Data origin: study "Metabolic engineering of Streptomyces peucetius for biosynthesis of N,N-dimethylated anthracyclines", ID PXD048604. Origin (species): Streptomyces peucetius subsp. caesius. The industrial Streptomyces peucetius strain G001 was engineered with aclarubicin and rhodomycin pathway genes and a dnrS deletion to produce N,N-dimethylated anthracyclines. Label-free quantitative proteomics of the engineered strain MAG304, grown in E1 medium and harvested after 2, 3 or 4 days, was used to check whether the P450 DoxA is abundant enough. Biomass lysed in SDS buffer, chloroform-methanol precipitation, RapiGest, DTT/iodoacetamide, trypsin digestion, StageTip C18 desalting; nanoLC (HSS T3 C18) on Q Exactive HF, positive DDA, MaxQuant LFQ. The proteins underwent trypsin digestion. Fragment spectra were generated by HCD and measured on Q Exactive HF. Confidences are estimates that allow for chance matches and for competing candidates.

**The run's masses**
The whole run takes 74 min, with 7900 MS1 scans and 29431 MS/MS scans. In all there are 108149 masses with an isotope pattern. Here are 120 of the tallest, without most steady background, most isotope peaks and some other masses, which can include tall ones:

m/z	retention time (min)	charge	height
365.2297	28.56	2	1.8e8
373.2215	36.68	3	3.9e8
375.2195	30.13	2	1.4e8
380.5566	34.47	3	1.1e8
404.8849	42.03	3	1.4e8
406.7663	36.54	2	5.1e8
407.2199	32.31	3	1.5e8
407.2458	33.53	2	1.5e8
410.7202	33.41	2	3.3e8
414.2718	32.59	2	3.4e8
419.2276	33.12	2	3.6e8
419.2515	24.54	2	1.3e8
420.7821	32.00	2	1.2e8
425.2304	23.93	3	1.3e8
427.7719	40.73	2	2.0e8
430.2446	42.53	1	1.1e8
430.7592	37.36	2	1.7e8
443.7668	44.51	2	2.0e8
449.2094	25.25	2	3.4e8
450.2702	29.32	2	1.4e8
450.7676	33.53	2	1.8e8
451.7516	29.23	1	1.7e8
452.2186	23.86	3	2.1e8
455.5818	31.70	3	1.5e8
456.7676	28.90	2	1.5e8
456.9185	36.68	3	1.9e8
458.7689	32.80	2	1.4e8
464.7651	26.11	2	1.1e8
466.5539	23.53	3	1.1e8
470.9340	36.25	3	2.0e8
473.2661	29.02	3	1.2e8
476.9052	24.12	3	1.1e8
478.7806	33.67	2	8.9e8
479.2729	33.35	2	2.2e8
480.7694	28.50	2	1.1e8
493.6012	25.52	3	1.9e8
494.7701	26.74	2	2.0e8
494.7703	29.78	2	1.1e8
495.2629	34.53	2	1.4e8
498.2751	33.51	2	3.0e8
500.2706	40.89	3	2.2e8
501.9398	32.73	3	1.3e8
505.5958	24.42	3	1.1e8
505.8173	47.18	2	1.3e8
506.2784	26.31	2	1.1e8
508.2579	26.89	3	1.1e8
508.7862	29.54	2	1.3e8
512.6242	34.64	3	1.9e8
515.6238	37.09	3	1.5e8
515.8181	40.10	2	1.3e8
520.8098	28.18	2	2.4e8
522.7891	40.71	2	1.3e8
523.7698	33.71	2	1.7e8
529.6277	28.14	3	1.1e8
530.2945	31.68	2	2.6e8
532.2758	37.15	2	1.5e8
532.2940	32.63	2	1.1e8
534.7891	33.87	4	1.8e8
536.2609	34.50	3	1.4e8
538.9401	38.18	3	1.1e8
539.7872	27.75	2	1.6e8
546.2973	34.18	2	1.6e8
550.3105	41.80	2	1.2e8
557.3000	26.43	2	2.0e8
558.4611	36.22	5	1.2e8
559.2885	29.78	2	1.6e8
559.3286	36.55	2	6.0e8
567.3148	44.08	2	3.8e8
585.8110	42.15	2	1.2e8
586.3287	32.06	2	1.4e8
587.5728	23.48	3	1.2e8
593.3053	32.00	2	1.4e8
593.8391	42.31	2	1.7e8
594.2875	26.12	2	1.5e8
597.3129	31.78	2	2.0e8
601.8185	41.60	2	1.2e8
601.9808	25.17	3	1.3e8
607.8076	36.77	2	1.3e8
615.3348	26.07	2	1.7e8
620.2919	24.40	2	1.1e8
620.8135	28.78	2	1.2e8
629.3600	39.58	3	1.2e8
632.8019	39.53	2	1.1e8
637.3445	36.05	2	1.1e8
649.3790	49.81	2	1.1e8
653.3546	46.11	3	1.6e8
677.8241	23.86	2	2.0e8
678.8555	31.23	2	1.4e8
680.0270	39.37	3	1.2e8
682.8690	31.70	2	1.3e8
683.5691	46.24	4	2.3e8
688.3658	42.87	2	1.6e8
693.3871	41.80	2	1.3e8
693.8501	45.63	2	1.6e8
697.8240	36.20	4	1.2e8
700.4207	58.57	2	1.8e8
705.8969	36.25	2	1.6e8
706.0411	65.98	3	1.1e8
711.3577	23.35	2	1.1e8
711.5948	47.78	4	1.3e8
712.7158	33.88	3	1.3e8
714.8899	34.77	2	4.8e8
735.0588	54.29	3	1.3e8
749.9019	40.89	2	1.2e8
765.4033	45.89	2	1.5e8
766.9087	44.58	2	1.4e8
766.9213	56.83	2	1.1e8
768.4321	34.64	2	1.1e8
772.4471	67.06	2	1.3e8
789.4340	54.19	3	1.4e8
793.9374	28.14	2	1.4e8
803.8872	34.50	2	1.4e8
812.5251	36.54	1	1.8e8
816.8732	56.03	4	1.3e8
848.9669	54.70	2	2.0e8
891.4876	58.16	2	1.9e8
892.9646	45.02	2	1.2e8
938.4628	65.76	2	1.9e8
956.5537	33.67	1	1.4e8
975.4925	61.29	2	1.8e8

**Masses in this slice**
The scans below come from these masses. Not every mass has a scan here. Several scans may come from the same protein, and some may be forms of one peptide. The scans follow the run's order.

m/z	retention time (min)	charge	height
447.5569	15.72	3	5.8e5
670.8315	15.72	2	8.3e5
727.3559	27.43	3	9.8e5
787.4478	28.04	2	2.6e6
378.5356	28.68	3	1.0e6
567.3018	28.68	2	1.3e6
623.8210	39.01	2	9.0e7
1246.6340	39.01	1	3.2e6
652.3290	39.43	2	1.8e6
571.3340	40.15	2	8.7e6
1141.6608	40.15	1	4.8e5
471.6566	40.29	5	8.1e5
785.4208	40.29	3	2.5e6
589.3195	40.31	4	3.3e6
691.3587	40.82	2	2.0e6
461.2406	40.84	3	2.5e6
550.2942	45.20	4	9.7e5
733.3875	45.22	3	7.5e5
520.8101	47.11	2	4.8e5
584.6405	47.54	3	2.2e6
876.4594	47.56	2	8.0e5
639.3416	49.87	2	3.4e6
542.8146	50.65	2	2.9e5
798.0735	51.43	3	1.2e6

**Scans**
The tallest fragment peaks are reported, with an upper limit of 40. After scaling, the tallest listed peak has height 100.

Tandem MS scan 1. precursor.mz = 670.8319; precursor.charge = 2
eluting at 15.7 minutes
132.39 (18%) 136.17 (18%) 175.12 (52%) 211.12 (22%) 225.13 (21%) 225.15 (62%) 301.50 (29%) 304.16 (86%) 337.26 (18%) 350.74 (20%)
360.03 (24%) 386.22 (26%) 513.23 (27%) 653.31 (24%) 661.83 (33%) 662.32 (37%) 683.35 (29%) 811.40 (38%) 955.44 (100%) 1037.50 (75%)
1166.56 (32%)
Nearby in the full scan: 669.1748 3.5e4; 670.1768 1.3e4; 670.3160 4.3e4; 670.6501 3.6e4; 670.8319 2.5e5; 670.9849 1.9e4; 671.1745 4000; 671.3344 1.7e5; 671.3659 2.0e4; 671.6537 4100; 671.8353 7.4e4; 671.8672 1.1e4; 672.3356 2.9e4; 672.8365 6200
Annotation: 175.12 [y1], 304.16 [y2], 955.44 [y8], 386.22 [b4], 683.35 [b7], 811.40 [b8], 1037.50 [b10], 1166.56 [b11], 513.23 [y4-NH3], 661.83 [precursor-H2O++], 662.32 [precursor-NH3++]
Proposed peptide: GTARPAEQPEER (confidence 90%)

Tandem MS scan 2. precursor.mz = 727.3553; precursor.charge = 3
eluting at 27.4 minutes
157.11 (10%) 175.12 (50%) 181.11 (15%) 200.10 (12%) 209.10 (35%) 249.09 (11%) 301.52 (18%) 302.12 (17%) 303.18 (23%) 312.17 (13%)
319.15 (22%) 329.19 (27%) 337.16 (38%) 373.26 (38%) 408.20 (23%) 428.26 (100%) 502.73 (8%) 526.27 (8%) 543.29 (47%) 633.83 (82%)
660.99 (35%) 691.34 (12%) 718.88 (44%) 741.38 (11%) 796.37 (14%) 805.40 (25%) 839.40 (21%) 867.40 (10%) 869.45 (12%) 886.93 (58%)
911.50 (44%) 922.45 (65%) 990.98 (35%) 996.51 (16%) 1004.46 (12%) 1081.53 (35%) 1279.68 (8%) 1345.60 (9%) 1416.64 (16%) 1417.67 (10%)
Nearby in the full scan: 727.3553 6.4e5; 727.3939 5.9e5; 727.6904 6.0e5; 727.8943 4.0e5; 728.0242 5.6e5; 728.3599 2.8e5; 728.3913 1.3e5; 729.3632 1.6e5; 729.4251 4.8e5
Annotation: 175.12 [y1], 329.19 [y3], 428.26 [y4], 543.29 [y5], 996.51 [y10], 633.83 [y12++], 691.34 [y13++], 805.40 [y15++], 886.93 [y16++], 922.45 [y17++], 990.98 [y18++], 660.99 [y18+++], 200.10 [b2], 337.16 [b3], 408.20 [b4], 157.11 [y1-H2O], 312.17 [y3-NH3], 526.27 [y5-NH3], 319.15 [b3-H2O], 181.11 [int(HA-CO)], 209.10 [int(HA)]
Proposed peptide: AQHAYEVDNRPVAGEDVPGR (confidence 99%)

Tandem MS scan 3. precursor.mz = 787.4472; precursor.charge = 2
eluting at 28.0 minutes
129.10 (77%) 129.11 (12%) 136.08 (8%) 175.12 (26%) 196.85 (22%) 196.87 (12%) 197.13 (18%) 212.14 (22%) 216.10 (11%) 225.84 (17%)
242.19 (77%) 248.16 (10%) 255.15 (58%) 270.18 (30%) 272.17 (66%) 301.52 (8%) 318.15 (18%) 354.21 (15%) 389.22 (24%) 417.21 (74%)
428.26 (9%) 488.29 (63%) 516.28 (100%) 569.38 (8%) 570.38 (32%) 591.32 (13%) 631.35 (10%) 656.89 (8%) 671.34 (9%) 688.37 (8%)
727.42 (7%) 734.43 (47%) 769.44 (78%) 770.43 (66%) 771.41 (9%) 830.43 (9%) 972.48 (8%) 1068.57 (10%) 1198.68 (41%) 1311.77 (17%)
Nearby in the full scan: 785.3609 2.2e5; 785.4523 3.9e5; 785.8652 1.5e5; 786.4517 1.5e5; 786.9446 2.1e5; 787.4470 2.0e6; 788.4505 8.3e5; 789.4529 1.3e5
Annotation: -
Proposed peptide: unknown

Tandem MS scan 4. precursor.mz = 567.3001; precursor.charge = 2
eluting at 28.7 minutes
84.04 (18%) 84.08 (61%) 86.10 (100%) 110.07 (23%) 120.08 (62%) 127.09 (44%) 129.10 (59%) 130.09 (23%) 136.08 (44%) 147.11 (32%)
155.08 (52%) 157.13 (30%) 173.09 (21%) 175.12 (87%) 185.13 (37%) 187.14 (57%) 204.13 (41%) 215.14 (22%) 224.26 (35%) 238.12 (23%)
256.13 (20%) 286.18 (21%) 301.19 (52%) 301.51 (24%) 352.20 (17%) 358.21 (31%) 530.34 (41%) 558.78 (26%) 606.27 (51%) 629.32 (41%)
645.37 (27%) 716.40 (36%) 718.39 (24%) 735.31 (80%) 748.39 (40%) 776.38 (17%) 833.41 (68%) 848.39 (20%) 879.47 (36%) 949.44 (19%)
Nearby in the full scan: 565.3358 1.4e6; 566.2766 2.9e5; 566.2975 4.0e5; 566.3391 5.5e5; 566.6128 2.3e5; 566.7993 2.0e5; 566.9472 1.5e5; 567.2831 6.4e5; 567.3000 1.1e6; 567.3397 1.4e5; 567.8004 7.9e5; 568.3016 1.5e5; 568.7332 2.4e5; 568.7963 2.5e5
Annotation: 147.11 [y1], 204.13 [y2], 301.19 [y3], 358.21 [y4], 629.32 [b6], 776.38 [b7], 833.41 [b8], 129.10 [y1-H2O], 130.09 [y1-NH3], 748.39 [a7], 558.78 [precursor-NH3++], 84.08 [K-NH3 immonium], 86.10 [L/I immonium], 120.08 [F immonium]
Proposed peptide: RAGIAC(+57.02)FGPGK (confidence 99%)

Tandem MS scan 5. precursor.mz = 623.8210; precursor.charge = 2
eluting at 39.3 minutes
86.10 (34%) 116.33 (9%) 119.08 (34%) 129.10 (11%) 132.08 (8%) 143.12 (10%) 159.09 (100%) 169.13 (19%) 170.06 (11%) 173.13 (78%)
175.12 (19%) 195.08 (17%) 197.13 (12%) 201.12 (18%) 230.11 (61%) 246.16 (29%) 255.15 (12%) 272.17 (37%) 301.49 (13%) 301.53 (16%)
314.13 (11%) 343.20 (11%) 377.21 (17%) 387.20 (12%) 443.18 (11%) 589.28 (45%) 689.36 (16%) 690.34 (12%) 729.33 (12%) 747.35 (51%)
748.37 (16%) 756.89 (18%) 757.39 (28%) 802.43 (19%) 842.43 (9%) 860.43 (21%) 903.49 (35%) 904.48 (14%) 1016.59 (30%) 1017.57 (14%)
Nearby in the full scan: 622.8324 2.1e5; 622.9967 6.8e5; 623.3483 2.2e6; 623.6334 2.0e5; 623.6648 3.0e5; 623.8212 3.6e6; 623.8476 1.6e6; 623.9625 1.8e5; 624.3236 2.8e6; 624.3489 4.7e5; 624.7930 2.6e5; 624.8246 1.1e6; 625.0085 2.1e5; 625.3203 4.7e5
Annotation: 377.21 [y3], 589.28 [y5], 747.35 [y7], 860.43 [y8], 201.12 [b2], 387.20 [b3], 129.10 [y1-H2O], 729.33 [y7-H2O], 842.43 [y8-H2O], 173.13 [a2], 314.13 [int(TPD)], 443.18 [int(PDTE)], 86.10 [L/I immonium], 159.09 [W immonium]
Proposed peptide: TVWLGTPDTEK (confidence 99%)

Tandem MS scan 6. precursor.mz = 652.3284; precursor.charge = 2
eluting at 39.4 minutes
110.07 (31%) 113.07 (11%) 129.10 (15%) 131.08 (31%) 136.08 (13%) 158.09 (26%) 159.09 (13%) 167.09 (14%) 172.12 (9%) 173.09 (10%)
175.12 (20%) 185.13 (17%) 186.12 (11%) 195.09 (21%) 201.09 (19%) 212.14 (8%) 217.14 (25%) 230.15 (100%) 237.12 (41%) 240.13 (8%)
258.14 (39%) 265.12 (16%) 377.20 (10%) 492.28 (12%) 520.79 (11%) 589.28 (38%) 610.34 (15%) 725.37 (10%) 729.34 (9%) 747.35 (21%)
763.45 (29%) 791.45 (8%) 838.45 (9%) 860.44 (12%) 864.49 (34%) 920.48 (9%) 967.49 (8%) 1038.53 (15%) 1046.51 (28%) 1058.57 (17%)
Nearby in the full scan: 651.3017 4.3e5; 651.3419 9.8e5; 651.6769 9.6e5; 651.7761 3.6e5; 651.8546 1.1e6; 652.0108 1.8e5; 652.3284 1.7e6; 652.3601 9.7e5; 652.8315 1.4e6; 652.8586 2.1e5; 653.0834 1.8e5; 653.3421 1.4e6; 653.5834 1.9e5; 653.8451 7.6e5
Annotation: 377.20 [y3], 589.28 [y5], 747.35 [y7], 860.44 [y8], 1046.51 [y9], 258.14 [b2], 129.10 [y1-H2O], 729.34 [y7-H2O], 240.13 [b2-H2O], 131.08 [a1], 230.15 [a2], 159.09 [W immonium]
Proposed peptide: (+57.02)-TVWLGTPDTEK (confidence 35%)

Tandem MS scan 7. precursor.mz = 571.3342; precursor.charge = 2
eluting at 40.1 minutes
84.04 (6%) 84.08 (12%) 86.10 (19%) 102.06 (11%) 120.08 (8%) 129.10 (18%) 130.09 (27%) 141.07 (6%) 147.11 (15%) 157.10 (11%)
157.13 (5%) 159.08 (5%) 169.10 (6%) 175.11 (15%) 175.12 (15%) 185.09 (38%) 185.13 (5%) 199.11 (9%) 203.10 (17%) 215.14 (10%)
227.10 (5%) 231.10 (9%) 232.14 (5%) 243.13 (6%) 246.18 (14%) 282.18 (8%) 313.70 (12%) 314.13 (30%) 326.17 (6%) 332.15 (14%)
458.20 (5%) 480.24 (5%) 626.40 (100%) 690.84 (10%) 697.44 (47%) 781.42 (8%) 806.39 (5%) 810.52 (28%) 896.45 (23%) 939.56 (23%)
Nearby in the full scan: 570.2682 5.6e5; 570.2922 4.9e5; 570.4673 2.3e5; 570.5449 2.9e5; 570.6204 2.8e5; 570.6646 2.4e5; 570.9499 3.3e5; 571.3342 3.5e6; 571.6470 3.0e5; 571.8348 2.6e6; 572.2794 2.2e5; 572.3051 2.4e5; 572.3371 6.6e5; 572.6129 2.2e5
Annotation: 175.12 [y1], 626.40 [y6], 313.70 [y6++], 697.44 [y7], 810.52 [y8], 939.56 [y9], 203.10 [b2], 332.15 [b3], 185.09 [b2-H2O], 314.13 [b3-H2O], 175.11 [a2], 157.13 [int(LA-CO)], 169.10 [int(AP)], 185.13 [int(LA)], 215.14 [int(EL-CO)], 231.10 [int(TE)], 243.13 [int(EL)], 282.18 [int(LAP)], 84.04 [E-H2O immonium], 86.10 [L/I immonium], 102.06 [E immonium]
Proposed peptide: TTELAPALVAR (confidence 99%)

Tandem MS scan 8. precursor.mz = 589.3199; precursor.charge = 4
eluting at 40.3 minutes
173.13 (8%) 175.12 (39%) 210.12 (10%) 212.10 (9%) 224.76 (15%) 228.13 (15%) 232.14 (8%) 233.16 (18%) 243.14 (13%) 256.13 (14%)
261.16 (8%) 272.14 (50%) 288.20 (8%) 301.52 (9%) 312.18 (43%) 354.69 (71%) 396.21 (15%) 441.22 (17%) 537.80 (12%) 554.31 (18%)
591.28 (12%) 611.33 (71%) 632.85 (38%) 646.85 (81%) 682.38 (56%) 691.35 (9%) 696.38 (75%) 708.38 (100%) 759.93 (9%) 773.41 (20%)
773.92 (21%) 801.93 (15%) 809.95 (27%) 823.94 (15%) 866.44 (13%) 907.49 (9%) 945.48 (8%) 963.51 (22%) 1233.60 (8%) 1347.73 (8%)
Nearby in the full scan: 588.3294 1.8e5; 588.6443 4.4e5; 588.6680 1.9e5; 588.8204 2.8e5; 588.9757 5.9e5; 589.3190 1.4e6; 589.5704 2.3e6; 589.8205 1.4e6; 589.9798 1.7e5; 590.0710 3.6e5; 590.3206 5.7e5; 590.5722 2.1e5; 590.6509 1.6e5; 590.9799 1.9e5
Annotation: 175.12 [y1], 312.18 [y2], 441.22 [y3], 554.31 [y4], 611.33 [y5], 708.38 [y6], 354.69 [y6++], 866.44 [y8], 963.51 [y9], 272.14 [b2], 646.85 [b11++], 696.38 [b12++], 823.94 [b15++], 691.35 [y6-NH3], 396.21 [y7-H2O++], 945.48 [y9-H2O], 256.13 [int(PGT)]
Proposed peptide: RDPQTLARPWAVPGTPGLEHR (confidence 99%)

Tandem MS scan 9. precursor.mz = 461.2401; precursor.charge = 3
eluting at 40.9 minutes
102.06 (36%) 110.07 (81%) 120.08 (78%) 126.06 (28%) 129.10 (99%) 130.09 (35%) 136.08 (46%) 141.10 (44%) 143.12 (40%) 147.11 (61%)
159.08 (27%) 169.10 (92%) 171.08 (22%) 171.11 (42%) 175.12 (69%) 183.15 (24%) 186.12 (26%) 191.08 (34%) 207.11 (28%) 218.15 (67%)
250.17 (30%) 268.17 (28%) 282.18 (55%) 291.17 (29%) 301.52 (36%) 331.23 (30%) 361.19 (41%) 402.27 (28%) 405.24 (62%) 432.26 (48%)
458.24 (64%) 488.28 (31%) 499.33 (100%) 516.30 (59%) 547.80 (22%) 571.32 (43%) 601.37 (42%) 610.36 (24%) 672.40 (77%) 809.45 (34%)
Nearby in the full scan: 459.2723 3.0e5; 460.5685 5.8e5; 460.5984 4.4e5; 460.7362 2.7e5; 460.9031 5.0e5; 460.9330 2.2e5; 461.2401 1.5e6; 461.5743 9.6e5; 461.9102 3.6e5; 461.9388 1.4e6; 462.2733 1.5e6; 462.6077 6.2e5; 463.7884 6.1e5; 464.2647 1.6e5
Annotation: 175.12 [y1], 488.28 [y4], 601.37 [y5], 672.40 [y6], 809.45 [y7], 405.24 [y7++], 547.80 [y10++], 102.06 [a1], 110.07 [H immonium]
Proposed peptide: ESADAVHALLAER (confidence 99%)

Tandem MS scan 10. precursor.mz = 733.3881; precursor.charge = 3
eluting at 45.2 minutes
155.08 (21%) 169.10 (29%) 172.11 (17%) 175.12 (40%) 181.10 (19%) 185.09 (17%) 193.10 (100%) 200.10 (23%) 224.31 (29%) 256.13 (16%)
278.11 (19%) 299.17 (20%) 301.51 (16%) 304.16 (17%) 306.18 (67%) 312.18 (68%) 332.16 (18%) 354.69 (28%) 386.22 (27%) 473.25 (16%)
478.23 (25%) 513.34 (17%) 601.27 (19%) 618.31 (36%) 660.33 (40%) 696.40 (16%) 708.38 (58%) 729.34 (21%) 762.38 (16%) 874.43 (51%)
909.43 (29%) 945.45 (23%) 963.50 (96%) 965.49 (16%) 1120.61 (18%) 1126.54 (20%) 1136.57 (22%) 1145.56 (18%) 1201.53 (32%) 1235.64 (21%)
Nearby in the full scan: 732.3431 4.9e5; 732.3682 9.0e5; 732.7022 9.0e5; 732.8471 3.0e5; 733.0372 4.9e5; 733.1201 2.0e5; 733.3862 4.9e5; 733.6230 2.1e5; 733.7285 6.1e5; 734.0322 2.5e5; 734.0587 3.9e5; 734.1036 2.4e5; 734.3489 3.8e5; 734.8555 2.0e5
Relative to scan 8, the neutral mass is about 156.11 Da lighter. Shared peaks include scan 8's y1, y2, y6, y6++ and y9.
Annotation: 175.12 [y1], 312.18 [y2], 708.38 [y6], 354.69 [y6++], 963.50 [y9], 1235.64 [b11], 473.25 [y9-H2O++], 185.09 [a2], 256.13 [int(PGT)]
Proposed peptide: DPQTLARPWAVPGTPGLEHR (confidence 90%)

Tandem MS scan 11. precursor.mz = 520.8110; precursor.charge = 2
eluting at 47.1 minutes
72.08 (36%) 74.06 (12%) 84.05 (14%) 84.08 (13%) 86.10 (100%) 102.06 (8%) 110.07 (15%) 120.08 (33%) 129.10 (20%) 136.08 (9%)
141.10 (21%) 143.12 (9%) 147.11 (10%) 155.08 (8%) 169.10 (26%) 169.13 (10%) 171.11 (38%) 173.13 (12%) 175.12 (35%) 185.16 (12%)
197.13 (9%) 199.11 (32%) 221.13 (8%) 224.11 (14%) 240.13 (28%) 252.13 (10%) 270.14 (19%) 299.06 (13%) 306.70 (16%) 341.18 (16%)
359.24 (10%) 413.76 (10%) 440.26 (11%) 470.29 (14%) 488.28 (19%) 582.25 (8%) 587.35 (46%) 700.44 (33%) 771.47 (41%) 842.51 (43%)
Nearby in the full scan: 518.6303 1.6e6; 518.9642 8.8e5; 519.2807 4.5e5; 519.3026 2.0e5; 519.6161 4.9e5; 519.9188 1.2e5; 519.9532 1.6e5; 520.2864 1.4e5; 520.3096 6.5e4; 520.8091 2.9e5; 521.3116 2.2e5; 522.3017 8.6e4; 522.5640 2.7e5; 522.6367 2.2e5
Annotation: 175.12 [y1], 359.24 [y3], 488.28 [y4], 587.35 [y5], 700.44 [y6], 771.47 [y7], 842.51 [y8], 470.29 [y9++], 199.11 [b2], 270.14 [b3], 341.18 [b4], 252.13 [b3-H2O], 74.06 [a1], 171.11 [a2], 141.10 [int(PA-CO)], 169.10 [int(PA)], 240.13 [int(PAA)], 72.08 [V immonium], 84.05 [E-H2O immonium], 86.10 [L/I immonium], 102.06 [E immonium]
Proposed peptide: TPAALVEALR (confidence 99%)

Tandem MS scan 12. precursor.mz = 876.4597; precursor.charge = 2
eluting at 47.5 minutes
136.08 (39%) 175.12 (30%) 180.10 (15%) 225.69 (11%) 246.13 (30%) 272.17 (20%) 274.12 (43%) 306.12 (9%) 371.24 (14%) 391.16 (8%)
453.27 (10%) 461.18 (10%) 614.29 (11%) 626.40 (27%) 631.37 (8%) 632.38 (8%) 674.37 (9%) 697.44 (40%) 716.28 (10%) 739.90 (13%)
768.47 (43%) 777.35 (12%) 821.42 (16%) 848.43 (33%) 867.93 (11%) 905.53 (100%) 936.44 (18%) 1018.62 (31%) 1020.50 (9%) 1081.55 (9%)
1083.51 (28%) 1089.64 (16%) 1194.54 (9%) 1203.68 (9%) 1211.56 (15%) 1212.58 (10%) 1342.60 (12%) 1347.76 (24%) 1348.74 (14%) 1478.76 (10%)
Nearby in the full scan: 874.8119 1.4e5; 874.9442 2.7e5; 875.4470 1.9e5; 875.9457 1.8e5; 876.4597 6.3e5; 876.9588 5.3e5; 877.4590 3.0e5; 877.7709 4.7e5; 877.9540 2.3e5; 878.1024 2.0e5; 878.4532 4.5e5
Annotation: 175.12 [y1], 626.40 [y6], 697.44 [y7], 768.47 [y8], 905.53 [y9], 453.27 [y9++], 1018.62 [y10], 1089.64 [y11], 1203.68 [y12], 1347.76 [y14], 674.37 [y14++], 1478.76 [y15], 739.90 [y15++], 274.12 [b2], 716.28 [b7-H2O], 246.13 [a2], 867.93 [precursor-NH3++]
Proposed peptide: SWMGSNAIHAAGPILAR (confidence 99%)
Another precursor seems to contribute: ASYSMQFDSYAEVPR (2+, m/z 875.89): 272.17 [y2], 371.24 [y3], 821.42 [y7], 936.44 [y8], 1083.51 [y9], 1211.56 [y10], 1342.60 [y11]

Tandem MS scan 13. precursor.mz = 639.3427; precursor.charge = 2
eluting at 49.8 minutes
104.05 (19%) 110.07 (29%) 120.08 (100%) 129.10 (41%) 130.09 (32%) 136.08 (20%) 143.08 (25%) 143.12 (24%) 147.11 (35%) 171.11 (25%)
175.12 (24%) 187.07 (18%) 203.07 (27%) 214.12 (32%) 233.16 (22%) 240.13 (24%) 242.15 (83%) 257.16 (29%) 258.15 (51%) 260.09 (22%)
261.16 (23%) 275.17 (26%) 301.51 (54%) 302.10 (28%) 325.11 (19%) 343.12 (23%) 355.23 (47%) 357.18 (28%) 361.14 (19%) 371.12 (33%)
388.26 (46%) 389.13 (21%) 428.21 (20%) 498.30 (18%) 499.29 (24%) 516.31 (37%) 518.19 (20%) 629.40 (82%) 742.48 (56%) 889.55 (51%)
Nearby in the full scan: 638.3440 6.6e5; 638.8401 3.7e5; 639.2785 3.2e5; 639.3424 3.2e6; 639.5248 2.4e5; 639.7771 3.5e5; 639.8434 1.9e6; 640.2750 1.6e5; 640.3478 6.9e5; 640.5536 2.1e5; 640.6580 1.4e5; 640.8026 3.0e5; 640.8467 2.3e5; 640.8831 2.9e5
Annotation: -
Proposed peptide: unknown

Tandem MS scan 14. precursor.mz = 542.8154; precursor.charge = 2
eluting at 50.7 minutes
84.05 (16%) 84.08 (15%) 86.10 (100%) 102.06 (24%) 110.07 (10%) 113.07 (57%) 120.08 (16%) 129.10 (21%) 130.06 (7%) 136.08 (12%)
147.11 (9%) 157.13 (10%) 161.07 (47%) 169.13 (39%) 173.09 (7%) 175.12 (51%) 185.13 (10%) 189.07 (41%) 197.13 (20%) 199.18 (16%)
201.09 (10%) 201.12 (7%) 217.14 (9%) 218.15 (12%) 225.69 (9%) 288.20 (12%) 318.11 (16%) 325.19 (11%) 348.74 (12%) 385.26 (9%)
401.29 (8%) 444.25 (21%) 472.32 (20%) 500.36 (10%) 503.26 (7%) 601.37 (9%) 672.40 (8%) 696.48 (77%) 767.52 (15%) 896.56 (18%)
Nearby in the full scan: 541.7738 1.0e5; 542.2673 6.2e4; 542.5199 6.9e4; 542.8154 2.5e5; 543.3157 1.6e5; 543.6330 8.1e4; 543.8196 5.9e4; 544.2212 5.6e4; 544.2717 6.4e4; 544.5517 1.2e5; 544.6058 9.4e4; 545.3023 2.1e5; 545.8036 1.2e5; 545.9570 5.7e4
Annotation: 175.12 [y1], 288.20 [y2], 500.36 [y4], 696.48 [y6], 348.74 [y6++], 767.52 [y7], 896.56 [y8], 189.07 [b2], 318.11 [b3], 161.07 [a2], 169.13 [int(PV-CO)], 173.09 [int(EA-CO)], 197.13 [int(PV)], 201.09 [int(EA)], 84.05 [E-H2O immonium], 86.10 [L/I immonium], 102.06 [E immonium]
Proposed peptide: GMEAPVLVLR (confidence 99%)

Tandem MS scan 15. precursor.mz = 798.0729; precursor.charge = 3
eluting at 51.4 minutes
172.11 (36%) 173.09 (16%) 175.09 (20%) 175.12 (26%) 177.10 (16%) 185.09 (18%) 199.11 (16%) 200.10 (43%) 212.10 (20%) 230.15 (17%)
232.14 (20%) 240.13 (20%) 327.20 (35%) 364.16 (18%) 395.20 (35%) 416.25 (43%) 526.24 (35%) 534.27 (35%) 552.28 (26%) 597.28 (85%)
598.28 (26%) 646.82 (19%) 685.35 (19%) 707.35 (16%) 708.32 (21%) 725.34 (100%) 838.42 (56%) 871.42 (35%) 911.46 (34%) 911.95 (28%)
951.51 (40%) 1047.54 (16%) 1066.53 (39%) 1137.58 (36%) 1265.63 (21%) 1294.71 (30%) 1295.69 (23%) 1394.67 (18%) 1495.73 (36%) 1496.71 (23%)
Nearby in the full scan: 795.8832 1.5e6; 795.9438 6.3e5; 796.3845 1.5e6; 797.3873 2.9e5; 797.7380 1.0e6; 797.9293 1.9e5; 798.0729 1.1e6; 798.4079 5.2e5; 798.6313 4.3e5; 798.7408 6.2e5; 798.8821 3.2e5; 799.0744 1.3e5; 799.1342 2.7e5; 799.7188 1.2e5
Annotation: 175.12 [y1], 232.14 [y2], 395.20 [y3], 526.24 [y4], 597.28 [y5], 725.34 [y6], 838.42 [y7], 951.51 [y8], 1066.53 [y9], 1137.58 [y10], 1265.63 [y11], 1394.67 [y12], 1495.73 [y13], 911.46 [y16++], 212.10 [b3], 708.32 [y6-NH3], 552.28 [b7-H2O], 172.11 [int(QA-CO)], 185.09 [int(PS)], 199.11 [int(PT)], 200.10 [int(QA)], 230.15 [int(TK)], 327.20 [int(PTK)], 685.35 [int(PTKTEQ)]
Proposed peptide: GGPSTGLPTKTEQADLLQAMYGR isolated at M+1 (confidence 99%)

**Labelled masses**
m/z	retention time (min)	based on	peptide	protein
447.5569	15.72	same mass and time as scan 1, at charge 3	GTARPAEQPEER	-
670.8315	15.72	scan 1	GTARPAEQPEER	-
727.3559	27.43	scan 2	AQHAYEVDNRPVAGEDVPGR	-
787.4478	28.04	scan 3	unlabelled	-
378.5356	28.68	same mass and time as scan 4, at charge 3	RAGIAC(+57.02)FGPGK	-
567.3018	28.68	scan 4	RAGIAC(+57.02)FGPGK	-
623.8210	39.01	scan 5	TVWLGTPDTEK	-
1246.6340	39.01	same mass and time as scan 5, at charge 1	TVWLGTPDTEK	-
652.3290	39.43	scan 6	(+57.02)-TVWLGTPDTEK (only a guess)	-
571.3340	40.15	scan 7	TTELAPALVAR	-
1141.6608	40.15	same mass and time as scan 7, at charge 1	TTELAPALVAR	-
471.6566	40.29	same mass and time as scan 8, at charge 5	RDPQTLARPWAVPGTPGLEHR	2-oxoacid:acceptor oxidoreductase subunit alpha (A0ABY6I9T6)
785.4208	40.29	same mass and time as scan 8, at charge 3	RDPQTLARPWAVPGTPGLEHR	2-oxoacid:acceptor oxidoreductase subunit alpha (A0ABY6I9T6)
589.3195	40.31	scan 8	RDPQTLARPWAVPGTPGLEHR	2-oxoacid:acceptor oxidoreductase subunit alpha (A0ABY6I9T6)
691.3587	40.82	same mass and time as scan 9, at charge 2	ESADAVHALLAER	-
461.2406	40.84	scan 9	ESADAVHALLAER	-
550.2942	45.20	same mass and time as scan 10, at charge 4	DPQTLARPWAVPGTPGLEHR	2-oxoacid:acceptor oxidoreductase subunit alpha (A0ABY6I9T6)
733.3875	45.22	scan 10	DPQTLARPWAVPGTPGLEHR	2-oxoacid:acceptor oxidoreductase subunit alpha (A0ABY6I9T6)
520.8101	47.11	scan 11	TPAALVEALR	-
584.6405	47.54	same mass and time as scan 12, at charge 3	SWMGSNAIHAAGPILAR	-
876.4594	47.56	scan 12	SWMGSNAIHAAGPILAR	-
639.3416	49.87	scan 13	unlabelled	-
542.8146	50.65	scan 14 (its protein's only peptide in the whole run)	GMEAPVLVLR	SAV2148 family HEPN domain-containing protein (A0ABY6IDX6) (rests on one peptide)
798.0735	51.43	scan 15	GGPSTGLPTKTEQADLLQAMYGR isolated at M+1	2-oxoacid:acceptor oxidoreductase subunit alpha (A0ABY6I9T6)

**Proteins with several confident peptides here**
- Scans 8, 10 and 15: 3 peptides of 2-oxoacid:acceptor oxidoreductase subunit alpha (OGH68_21405, A0ABY6I9T6). These scans cover residues 373-395 and 480-500 of its 648 residues.